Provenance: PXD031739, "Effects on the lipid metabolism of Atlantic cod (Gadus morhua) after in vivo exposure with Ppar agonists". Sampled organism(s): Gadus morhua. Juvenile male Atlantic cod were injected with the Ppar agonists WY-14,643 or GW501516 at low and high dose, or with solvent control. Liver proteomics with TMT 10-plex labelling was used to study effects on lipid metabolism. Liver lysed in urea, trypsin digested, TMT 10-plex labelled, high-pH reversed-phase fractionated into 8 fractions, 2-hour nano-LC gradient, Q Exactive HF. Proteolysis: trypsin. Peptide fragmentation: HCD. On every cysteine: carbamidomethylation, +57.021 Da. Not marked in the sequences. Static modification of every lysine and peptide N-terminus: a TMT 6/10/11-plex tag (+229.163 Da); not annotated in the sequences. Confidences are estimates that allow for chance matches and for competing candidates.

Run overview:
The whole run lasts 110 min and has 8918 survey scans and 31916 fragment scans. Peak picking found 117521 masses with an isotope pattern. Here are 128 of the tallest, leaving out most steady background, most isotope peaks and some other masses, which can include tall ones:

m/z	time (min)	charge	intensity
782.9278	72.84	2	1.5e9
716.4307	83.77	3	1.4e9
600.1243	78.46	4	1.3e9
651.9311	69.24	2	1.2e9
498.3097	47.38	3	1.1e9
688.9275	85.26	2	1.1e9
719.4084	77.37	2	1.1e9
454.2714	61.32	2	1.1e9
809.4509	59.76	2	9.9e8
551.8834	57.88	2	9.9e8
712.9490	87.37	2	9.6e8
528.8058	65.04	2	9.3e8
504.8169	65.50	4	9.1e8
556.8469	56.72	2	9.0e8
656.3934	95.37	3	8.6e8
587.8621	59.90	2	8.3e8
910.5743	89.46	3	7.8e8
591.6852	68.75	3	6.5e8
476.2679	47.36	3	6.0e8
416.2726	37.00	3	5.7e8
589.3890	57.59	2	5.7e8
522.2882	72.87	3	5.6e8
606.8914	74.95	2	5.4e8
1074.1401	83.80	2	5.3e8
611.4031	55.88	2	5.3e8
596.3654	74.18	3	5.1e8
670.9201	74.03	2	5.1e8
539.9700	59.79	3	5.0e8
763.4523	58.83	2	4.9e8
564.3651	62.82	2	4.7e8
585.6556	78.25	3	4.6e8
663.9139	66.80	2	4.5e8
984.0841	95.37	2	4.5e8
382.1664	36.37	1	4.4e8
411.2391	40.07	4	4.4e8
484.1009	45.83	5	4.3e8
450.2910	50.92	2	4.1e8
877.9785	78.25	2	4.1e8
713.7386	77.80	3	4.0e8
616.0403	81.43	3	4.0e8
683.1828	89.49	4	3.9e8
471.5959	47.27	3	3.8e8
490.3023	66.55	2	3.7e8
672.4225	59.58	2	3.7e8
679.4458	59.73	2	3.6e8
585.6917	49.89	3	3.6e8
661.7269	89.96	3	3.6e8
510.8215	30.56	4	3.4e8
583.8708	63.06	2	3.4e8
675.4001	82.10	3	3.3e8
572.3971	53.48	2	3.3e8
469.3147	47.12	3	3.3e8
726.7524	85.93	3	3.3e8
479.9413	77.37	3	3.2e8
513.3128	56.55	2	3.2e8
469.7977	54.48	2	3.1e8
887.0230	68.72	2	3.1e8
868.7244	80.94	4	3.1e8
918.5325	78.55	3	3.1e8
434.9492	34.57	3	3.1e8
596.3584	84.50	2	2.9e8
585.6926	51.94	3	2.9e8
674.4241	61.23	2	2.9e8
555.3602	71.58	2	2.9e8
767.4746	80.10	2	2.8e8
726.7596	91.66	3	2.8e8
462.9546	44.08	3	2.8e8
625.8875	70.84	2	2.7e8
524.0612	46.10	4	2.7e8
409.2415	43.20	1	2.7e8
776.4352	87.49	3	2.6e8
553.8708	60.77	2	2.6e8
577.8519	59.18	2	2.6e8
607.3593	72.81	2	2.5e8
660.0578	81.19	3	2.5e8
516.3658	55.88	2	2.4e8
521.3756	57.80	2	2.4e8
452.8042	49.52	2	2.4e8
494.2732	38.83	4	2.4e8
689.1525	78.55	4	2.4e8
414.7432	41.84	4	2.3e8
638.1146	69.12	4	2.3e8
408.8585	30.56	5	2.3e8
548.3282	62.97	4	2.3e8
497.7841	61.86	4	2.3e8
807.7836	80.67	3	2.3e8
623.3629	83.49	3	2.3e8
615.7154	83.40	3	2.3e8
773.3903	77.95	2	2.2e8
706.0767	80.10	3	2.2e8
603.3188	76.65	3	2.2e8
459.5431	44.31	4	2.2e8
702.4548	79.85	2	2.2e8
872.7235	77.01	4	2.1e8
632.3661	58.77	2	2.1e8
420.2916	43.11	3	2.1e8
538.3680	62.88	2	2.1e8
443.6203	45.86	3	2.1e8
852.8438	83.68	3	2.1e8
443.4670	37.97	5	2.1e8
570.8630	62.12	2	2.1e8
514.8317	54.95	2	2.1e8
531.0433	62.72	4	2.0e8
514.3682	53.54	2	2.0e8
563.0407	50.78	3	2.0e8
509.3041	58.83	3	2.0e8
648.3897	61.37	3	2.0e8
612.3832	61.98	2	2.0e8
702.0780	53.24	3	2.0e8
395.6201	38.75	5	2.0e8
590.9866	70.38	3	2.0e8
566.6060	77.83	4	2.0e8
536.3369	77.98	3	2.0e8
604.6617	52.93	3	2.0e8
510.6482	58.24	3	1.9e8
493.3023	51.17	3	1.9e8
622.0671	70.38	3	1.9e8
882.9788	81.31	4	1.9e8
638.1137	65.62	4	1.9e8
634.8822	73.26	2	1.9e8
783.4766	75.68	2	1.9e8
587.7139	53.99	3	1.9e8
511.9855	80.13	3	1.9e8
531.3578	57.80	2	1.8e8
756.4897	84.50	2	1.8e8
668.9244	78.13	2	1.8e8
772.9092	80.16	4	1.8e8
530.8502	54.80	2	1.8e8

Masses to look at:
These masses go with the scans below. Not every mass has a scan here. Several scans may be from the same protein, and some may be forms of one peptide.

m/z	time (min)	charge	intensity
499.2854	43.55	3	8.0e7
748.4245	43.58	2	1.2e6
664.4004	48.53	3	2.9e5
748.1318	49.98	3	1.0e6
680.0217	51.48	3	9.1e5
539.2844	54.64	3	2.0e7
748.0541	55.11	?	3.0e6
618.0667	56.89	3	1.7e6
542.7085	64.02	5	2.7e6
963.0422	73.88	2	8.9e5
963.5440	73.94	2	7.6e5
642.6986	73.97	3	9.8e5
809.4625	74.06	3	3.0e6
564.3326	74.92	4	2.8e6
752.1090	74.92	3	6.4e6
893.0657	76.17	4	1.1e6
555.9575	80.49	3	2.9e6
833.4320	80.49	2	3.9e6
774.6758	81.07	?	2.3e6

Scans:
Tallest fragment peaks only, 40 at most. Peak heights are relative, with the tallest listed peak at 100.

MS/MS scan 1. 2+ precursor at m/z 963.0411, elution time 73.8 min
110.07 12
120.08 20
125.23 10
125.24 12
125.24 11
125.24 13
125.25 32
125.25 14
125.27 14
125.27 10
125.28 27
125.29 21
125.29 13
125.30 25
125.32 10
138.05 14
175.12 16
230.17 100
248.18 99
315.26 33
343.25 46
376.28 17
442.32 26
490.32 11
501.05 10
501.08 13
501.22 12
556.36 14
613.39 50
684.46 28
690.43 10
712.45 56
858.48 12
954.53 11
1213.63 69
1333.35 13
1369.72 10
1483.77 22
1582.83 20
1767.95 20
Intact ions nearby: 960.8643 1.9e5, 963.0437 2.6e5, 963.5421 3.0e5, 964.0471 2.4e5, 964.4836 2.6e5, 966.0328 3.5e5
Identified fragments:
175.12 → y1
230.17 → cleaved tag
315.26 → a1
343.25 → b1
442.32 → b2
556.36 → b3
613.39 → b4
684.46 → a5
712.45 → b5
858.48 → y7
954.53 → prec-NH3++
1213.63 → y11
1369.72 → y13
1483.77 → y14
1582.83 → y15
Best candidate: IVNGVPGNSPWTVSLR
Reliability: 0.90
Next best: n/a
From: Macrophage stimulating 1 (A0A8C5C3P5)

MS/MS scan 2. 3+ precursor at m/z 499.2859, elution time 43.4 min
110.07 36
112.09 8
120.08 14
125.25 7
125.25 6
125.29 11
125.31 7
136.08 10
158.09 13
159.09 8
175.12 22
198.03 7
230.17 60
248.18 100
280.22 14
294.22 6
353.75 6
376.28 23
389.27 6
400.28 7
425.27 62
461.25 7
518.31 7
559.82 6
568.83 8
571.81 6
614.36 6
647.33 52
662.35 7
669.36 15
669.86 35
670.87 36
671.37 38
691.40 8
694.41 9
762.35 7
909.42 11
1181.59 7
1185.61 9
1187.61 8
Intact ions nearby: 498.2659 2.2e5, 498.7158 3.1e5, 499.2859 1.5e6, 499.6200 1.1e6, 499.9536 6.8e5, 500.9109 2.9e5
Identified fragments:
112.09 → R-NH3 immonium
120.08 → F immonium
158.09 → y1-NH3
159.09 → W immonium
175.12 → y1
230.17 → cleaved tag
294.22 → b1++
425.27 → b3++
461.25 → y4
518.31 → b4++
559.82 → b5-H2O++
568.83 → b5++
647.33 → y5
762.35 → y6
909.42 → y7
Best candidate: KFDWTQGR
Reliability: 0.99
Next best: n/a
From: Large ribosomal subunit protein uL22 (A0A8C5AY05)

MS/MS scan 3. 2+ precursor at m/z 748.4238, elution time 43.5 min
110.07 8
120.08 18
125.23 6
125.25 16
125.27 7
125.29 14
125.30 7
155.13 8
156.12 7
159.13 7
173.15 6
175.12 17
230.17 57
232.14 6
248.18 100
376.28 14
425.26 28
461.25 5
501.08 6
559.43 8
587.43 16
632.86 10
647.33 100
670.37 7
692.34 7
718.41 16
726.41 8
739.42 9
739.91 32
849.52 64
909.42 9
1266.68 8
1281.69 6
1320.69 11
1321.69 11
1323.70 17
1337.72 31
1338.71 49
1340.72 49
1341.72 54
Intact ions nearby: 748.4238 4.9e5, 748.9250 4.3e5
The same neutral mass as scan 2, at another charge and at about the same time. The peaks in common include that scan's y1, y4, y5 and y7.
Identified fragments:
120.08 → F immonium
175.12 → y1
230.17 → cleaved tag
232.14 → y2
461.25 → y4
559.43 → a1
587.43 → b1
632.86 → b6++
647.33 → y5
739.42 → prec-H2O++
739.91 → prec-NH3++
849.52 → b3
909.42 → y7
Best candidate: KFDWTQGR
Reliability: 0.99
Next best: n/a
From: Large ribosomal subunit protein uL22 (A0A8C5AY05)

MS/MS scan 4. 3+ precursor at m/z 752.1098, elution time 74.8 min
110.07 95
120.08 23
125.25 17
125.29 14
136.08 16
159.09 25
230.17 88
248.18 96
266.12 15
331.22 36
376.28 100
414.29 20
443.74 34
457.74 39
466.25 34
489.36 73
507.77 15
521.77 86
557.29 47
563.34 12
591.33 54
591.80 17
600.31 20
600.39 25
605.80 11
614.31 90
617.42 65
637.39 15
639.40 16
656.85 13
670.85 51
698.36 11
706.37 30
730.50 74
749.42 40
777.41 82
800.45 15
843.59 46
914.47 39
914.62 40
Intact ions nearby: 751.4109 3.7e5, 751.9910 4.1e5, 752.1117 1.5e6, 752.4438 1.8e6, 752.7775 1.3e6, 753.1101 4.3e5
Identified fragments:
110.07 → H immonium
136.08 → Y immonium
159.09 → W immonium
230.17 → cleaved tag
266.12 → int HQ
331.22 → b1
376.28 → y1
457.74 → b5++
489.36 → y2
521.77 → b6++
557.29 → b7++
563.34 → a3
591.33 → b3
600.39 → y3-NH3
605.80 → b8-NH3++
614.31 → b8++
617.42 → y3
670.85 → b9++
706.37 → b10++
730.50 → y4
749.42 → a4
777.41 → b4
843.59 → y5
914.47 → b5
914.62 → y6
Best candidate: TPYWHQANLALLQLK
Reliability: 0.99
Next best: n/a
From: Phospholipase B-like (plbd2, A0A8C5AKA5)

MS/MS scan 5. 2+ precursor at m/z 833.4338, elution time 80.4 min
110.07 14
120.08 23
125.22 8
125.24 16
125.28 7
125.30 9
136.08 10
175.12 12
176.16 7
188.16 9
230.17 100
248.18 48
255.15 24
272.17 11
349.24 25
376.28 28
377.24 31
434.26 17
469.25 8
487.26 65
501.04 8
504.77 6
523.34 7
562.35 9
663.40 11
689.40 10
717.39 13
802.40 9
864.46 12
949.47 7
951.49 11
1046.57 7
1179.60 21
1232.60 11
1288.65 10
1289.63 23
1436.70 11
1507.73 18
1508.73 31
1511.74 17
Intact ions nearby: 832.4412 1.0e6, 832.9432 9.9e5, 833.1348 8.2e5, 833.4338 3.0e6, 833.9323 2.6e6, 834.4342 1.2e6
Identified fragments:
120.08 → F immonium
175.12 → y1
230.17 → cleaved tag
255.15 → y2-NH3
272.17 → y2
349.24 → a1
377.24 → b1
434.26 → b2
469.25 → y4-H2O
487.26 → y4
689.40 → a4
717.39 → b4
802.40 → y7
864.46 → b5
949.47 → y8
951.49 → b6
1046.57 → b7-H2O
1179.60 → b8
1232.60 → y10
1289.63 → y11
Best candidate: FGPWFSLDQSPR
Reliability: 0.99
Next best: n/a
From: Phospholipase B-like (plbd2, A0A8C5AKA5)

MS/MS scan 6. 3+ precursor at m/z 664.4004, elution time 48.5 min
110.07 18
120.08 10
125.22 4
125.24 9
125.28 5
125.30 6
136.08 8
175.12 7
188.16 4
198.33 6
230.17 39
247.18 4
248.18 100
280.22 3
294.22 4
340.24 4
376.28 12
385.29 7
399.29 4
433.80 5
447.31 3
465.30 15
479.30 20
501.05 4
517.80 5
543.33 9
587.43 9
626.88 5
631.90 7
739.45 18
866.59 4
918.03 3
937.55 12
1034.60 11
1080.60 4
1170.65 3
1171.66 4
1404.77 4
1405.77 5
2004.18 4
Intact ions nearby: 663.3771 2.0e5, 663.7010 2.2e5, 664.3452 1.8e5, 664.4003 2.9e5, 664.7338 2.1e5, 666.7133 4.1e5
Identified fragments:
175.12 → y1
230.17 → cleaved tag
294.22 → b1++
399.29 → b3++
479.30 → b4++
517.80 → y10++
543.33 → y5
587.43 → b1
626.88 → b7++
739.45 → y7
937.55 → y9
1034.60 → y10
1404.77 → y13
1405.77 → y13 iso1
Best candidate: KPLCPPTPVPAISR
Reliability: 0.99
Next best: n/a
From: DUF4592 domain-containing protein (A0A8C5A067)

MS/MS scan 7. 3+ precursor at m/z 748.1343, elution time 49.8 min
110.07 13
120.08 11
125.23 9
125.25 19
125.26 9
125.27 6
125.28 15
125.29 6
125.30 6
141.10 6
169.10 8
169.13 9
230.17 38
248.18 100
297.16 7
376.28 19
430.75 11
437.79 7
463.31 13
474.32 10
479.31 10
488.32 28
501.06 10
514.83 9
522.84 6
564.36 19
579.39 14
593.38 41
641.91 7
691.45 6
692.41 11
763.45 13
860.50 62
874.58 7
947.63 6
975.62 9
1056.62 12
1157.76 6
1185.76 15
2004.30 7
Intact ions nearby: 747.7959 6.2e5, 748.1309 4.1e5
Identified fragments:
141.10 → int PA-CO
169.10 → int PA
230.17 → cleaved tag
297.16 → int PAQ
376.28 → y1
430.75 → y6++
437.79 → b4++
463.31 → y2
479.31 → b5-H2O++
488.32 → b5++
564.36 → y3
593.38 → b7++
641.91 → b8++
691.45 → b9++
692.41 → y4
763.45 → y5
860.50 → y6
874.58 → b4
947.63 → a5
975.62 → b5
1056.62 → y8
1157.76 → a7
1185.76 → b7
Best candidate: KSLSTPLPVPAQTSK as its M+1 isotope
Reliability: 0.99
Next best: n/a
From: DUF4592 domain-containing protein (A0A8C5A067)

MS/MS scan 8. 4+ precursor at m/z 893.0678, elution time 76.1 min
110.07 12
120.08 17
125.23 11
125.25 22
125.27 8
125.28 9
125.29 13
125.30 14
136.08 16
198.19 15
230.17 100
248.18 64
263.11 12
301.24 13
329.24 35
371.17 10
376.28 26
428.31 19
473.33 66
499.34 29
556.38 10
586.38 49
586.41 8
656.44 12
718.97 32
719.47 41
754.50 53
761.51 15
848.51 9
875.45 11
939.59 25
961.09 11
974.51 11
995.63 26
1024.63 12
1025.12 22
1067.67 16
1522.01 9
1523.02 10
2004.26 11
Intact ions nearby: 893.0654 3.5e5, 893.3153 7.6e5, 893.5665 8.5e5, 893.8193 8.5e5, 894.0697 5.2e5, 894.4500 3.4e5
Identified fragments:
230.17 → cleaved tag
301.24 → a1
329.24 → b1
371.17 → int PCL
376.28 → y1
428.31 → b2
473.33 → y2
499.34 → b3
556.38 → y6++
586.38 → b4
586.41 → y3
656.44 → y8++
718.97 → b10++
719.47 → b10++ iso1
754.50 → y5
761.51 → y10++
1024.63 → b15++
1025.12 → b15++ iso1
1522.01 → y10
1523.02 → y10 iso1
Best candidate: VVASPPISVKPCLIQPISIKPALPK
Reliability: 0.99
Next best: n/a
From: DUF4592 domain-containing protein (A0A8C5A067)

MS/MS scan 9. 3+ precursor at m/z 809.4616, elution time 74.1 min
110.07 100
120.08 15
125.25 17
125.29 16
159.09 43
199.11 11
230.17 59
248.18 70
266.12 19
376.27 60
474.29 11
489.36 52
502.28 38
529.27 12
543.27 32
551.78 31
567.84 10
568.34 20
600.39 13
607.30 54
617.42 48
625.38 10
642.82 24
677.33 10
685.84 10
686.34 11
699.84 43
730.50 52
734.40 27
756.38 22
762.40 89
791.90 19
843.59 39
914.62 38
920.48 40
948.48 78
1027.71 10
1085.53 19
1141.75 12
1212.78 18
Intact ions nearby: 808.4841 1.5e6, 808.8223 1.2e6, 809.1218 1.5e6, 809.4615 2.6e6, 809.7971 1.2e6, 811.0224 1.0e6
Identified fragments:
110.07 → H immonium
159.09 → W immonium
199.11 → int TP
230.17 → cleaved tag
266.12 → int HQ
376.27 → y1
474.29 → a3
489.36 → y2
502.28 → b3
543.27 → b7++
600.39 → y3-NH3
607.30 → b8++
617.42 → y3
642.82 → b9++
699.84 → b10++
730.50 → y4
734.40 → a5
756.38 → b11++
762.40 → b5
791.90 → b12++
843.59 → y5
914.62 → y6
920.48 → a6
948.48 → b6
1027.71 → y7
1085.53 → b7
1141.75 → y8
1212.78 → y9
Best candidate: GNTPYWHQANLALLQLK as its M+1 isotope
Reliability: 0.99
Next best: n/a
From: Phospholipase B-like (plbd2, A0A8C5AKA5)

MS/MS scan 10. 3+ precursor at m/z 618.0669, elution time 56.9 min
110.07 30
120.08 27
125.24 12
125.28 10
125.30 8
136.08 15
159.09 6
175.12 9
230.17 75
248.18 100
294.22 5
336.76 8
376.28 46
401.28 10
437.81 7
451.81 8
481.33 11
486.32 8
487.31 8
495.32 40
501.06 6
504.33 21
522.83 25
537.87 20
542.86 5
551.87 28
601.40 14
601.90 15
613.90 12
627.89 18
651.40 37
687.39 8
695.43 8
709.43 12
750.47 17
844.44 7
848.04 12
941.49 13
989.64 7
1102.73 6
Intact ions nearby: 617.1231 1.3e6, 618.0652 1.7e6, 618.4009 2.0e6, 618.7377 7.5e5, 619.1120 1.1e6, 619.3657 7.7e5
Identified fragments:
120.08 → F immonium
230.17 → cleaved tag
294.22 → b1++
376.28 → y1
401.28 → b3++
451.81 → b4++
486.32 → b5-H2O++
487.31 → y2-NH3
495.32 → b5++
504.33 → y2
542.86 → b6-H2O++
551.87 → b6++
601.40 → b7++
601.90 → b7++ iso1
651.40 → y3
750.47 → y4
989.64 → b5
1102.73 → b6
Best candidate: KITTSLVFQK
Reliability: 0.99
Next best: n/a
From: X-linked interleukin-1 receptor accessory protein-like 2 (LOC115558508, A0A8C5FMW0)

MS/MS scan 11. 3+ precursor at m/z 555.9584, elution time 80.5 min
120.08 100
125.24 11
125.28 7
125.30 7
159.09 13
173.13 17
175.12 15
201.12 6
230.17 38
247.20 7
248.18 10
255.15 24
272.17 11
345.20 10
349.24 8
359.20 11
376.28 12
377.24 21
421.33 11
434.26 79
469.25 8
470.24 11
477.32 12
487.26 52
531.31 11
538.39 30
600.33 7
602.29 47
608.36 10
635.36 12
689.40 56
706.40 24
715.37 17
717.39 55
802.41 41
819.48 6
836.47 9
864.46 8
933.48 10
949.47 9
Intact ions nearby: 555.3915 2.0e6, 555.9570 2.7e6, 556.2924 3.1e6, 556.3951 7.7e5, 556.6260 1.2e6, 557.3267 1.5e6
The same neutral mass as scan 5, at another charge and at about the same time. Recurring here: scan 5's b2, b4, b5, y1, y2, y4, y7 and y8.
Identified fragments:
120.08 → F immonium
159.09 → W immonium
173.13 → int SL-CO
175.12 → y1
201.12 → int SL
230.17 → cleaved tag
255.15 → y2-NH3
272.17 → y2
349.24 → a1
359.20 → y3
377.24 → b1
434.26 → b2
469.25 → y4-H2O
470.24 → y4-NH3
487.26 → y4
531.31 → b3
602.29 → y5
689.40 → a4
715.37 → y6
717.39 → b4
802.41 → y7
836.47 → a5
864.46 → b5
933.48 → b6-H2O
949.47 → y8
Best candidate: FGPWFSLDQSPR
Reliability: 0.99
Next best: n/a
From: Phospholipase B-like (plbd2, A0A8C5AKA5)

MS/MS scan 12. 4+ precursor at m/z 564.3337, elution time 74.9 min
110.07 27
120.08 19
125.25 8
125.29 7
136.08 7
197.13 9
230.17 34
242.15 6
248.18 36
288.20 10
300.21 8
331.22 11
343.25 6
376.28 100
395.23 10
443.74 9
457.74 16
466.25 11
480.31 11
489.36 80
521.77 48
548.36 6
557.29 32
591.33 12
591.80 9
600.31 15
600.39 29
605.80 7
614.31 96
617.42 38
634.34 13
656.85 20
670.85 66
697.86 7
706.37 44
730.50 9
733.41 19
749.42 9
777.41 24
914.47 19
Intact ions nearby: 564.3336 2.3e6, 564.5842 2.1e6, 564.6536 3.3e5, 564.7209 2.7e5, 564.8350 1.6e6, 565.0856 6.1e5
Same neutral mass as scan 4, at another charge and at about the same time. The peaks in common include that scan's b7++, b8++, b9++, b10++, y1, y2, y3 and y4.
Identified fragments:
110.07 → H immonium
136.08 → Y immonium
230.17 → cleaved tag
242.15 → int LQ
331.22 → b1
376.28 → y1
457.74 → b5++
489.36 → y2
521.77 → b6++
557.29 → b7++
591.33 → b3
600.39 → y3-NH3
605.80 → b8-NH3++
614.31 → b8++
617.42 → y3
670.85 → b9++
697.86 → b10-NH3++
706.37 → b10++
730.50 → y4
749.42 → a4
777.41 → b4
914.47 → b5
Best candidate: TPYWHQANLALLQLK
Reliability: 0.99
Next best: n/a
From: Phospholipase B-like (plbd2, A0A8C5AKA5)

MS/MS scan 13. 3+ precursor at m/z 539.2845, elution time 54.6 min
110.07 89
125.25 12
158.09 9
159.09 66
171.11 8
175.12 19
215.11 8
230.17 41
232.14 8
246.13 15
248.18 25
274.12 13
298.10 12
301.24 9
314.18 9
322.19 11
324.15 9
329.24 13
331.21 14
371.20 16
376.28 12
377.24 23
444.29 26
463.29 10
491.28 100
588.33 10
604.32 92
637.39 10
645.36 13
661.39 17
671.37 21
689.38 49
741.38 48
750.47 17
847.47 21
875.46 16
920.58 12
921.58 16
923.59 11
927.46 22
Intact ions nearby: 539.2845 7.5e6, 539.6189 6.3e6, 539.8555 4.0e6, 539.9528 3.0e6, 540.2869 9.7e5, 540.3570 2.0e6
Identified fragments:
110.07 → H immonium
158.09 → y1-NH3
159.09 → W immonium
175.12 → y1
215.11 → y2-NH3
230.17 → cleaved tag
232.14 → y2
246.13 → int CI-CO
274.12 → int CI
298.10 → int HC
314.18 → y3-NH3
324.15 → int WH
331.21 → y3
371.20 → y6++
377.24 → b1
444.29 → y4
463.29 → a2
491.28 → b2
588.33 → b3
604.32 → y5
661.39 → a4
671.37 → b4-H2O
689.38 → b4
741.38 → y6
847.47 → a5
875.46 → b5
927.46 → y7
Best candidate: FNPTWHCIVGR
Reliability: 0.99
Next best: n/a
From: Dynein light chain (A0A8C5B960)

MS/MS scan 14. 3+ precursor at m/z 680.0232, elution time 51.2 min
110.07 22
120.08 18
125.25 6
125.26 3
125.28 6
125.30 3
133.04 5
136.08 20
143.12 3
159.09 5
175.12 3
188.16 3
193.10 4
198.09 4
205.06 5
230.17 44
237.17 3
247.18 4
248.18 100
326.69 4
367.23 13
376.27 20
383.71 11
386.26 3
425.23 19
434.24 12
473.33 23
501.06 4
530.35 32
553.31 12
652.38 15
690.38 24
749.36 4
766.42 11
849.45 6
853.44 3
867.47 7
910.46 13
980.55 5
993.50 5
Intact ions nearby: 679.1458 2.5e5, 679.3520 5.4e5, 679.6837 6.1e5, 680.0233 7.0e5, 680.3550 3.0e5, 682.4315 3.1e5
Identified fragments:
110.07 → H immonium
133.04 → C(cam) immonium
136.08 → Y immonium
159.09 → W immonium
205.06 → int M(+15.99)G
230.17 → cleaved tag
237.17 → y2++
326.69 → b3++
367.23 → b1
376.27 → y1
383.71 → b4++
425.23 → b5-H2O++
434.24 → b5++
473.33 → y2
530.35 → y3
553.31 → b2
652.38 → b3
690.38 → y4
766.42 → b4
849.45 → b5-H2O
853.44 → y5
867.47 → b5
910.46 → y6
980.55 → b6
993.50 → y7-CH4SO
Best candidate: HWVNTLM(+15.99)GYCGPK as its M+1 isotope
Reliability: 0.99
Next best: n/a
From: Phospholipase B-like (plbd2, A0A8C5AKA5)

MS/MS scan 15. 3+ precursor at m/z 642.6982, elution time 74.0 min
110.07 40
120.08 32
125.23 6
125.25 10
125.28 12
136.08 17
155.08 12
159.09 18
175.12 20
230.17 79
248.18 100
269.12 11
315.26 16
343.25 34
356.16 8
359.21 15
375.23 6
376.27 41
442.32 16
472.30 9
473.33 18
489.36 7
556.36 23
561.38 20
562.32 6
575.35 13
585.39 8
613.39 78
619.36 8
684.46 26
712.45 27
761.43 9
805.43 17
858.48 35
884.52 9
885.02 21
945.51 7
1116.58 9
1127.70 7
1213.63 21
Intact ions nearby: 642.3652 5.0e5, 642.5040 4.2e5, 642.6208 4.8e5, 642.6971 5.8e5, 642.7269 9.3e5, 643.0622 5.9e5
Identified fragments:
159.09 → W immonium
175.12 → y1
230.17 → cleaved tag
269.12 → int PGN
315.26 → a1
343.25 → b1
356.16 → int PGNS
375.23 → y3
442.32 → b2
556.36 → b3
575.35 → y5
585.39 → a4
613.39 → b4
684.46 → a5
712.45 → b5
761.43 → y6
858.48 → y7
945.51 → y8
1116.58 → y10
1213.63 → y11
Best candidate: IVNGVPGNSPWTVSLR as its M+1 isotope
Reliability: 0.99
Next best: n/a
From: Macrophage stimulating 1 (A0A8C5C3P5)

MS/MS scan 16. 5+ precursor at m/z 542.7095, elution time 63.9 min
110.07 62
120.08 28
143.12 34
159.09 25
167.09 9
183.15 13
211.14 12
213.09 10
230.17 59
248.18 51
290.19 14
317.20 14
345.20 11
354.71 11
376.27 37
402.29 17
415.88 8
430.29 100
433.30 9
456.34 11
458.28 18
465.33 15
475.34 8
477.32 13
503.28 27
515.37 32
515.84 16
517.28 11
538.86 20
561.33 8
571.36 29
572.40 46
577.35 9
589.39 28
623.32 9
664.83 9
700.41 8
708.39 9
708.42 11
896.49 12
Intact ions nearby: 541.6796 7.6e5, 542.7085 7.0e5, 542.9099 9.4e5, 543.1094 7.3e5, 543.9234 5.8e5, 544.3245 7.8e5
Identified fragments:
110.07 → H immonium
120.08 → F immonium
159.09 → W immonium
213.09 → int PD
230.17 → cleaved tag
317.20 → a1
345.20 → b1
354.71 → b4++
376.27 → y1
415.88 → b9+++
430.29 → a2
458.28 → b2
465.33 → y4++
475.34 → y2
517.28 → b7++
538.86 → y5++
571.36 → b3
572.40 → y3
589.39 → y6++
623.32 → b9++
664.83 → b10-H2O++
708.42 → b4
896.49 → b6
Best candidate: DLLHMGHPDTWTFKPVK
Reliability: 0.99
Next best: n/a
From: Phospholipase B-like (plbd2, A0A8C5AKA5)

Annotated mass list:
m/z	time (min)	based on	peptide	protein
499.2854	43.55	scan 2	KFDWTQGR	Large ribosomal subunit protein uL22 (A0A8C5AY05)
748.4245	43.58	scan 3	KFDWTQGR	Large ribosomal subunit protein uL22 (A0A8C5AY05)
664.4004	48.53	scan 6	KPLCPPTPVPAISR	DUF4592 domain-containing protein (A0A8C5A067)
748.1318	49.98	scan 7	KSLSTPLPVPAQTSK as its M+1 isotope	DUF4592 domain-containing protein (A0A8C5A067)
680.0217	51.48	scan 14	HWVNTLM(+15.99)GYCGPK as its M+1 isotope	plbd2
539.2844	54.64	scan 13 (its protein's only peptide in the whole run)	FNPTWHCIVGR	Dynein light chain (A0A8C5B960) (rests on one peptide)
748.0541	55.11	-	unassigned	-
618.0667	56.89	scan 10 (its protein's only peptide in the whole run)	KITTSLVFQK	X-linked interleukin-1 receptor accessory protein-like 2 (A0A8C5FMW0) (rests on one peptide)
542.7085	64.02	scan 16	DLLHMGHPDTWTFKPVK	plbd2
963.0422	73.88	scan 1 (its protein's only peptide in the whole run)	IVNGVPGNSPWTVSLR	Macrophage stimulating 1 (A0A8C5C3P5) (rests on one peptide)
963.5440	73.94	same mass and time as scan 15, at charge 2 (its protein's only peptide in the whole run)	IVNGVPGNSPWTVSLR as its M+1 isotope	Macrophage stimulating 1 (A0A8C5C3P5) (rests on one peptide)
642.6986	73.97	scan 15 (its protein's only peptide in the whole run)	IVNGVPGNSPWTVSLR as its M+1 isotope	Macrophage stimulating 1 (A0A8C5C3P5) (rests on one peptide)
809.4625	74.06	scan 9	GNTPYWHQANLALLQLK as its M+1 isotope	plbd2
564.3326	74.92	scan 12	TPYWHQANLALLQLK	plbd2
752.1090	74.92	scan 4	TPYWHQANLALLQLK	plbd2
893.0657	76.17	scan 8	VVASPPISVKPCLIQPISIKPALPK	DUF4592 domain-containing protein (A0A8C5A067)
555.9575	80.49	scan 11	FGPWFSLDQSPR	plbd2
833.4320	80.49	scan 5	FGPWFSLDQSPR	plbd2
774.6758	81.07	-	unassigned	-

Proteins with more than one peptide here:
- Scans 4, 5, 9, 11, 12, 14 and 16: 5 peptides of Phospholipase B-like (plbd2, A0A8C5AKA5). These scans cover residues 105-117, 146-162, 418-429 and 540-556 of its 560 residues.
- Scans 6, 7 and 8: 3 peptides of DUF4592 domain-containing protein (A0A8C5A067). These scans cover residues 1261-1285, 1400-1414 and 1481-1494 of its 1660 residues.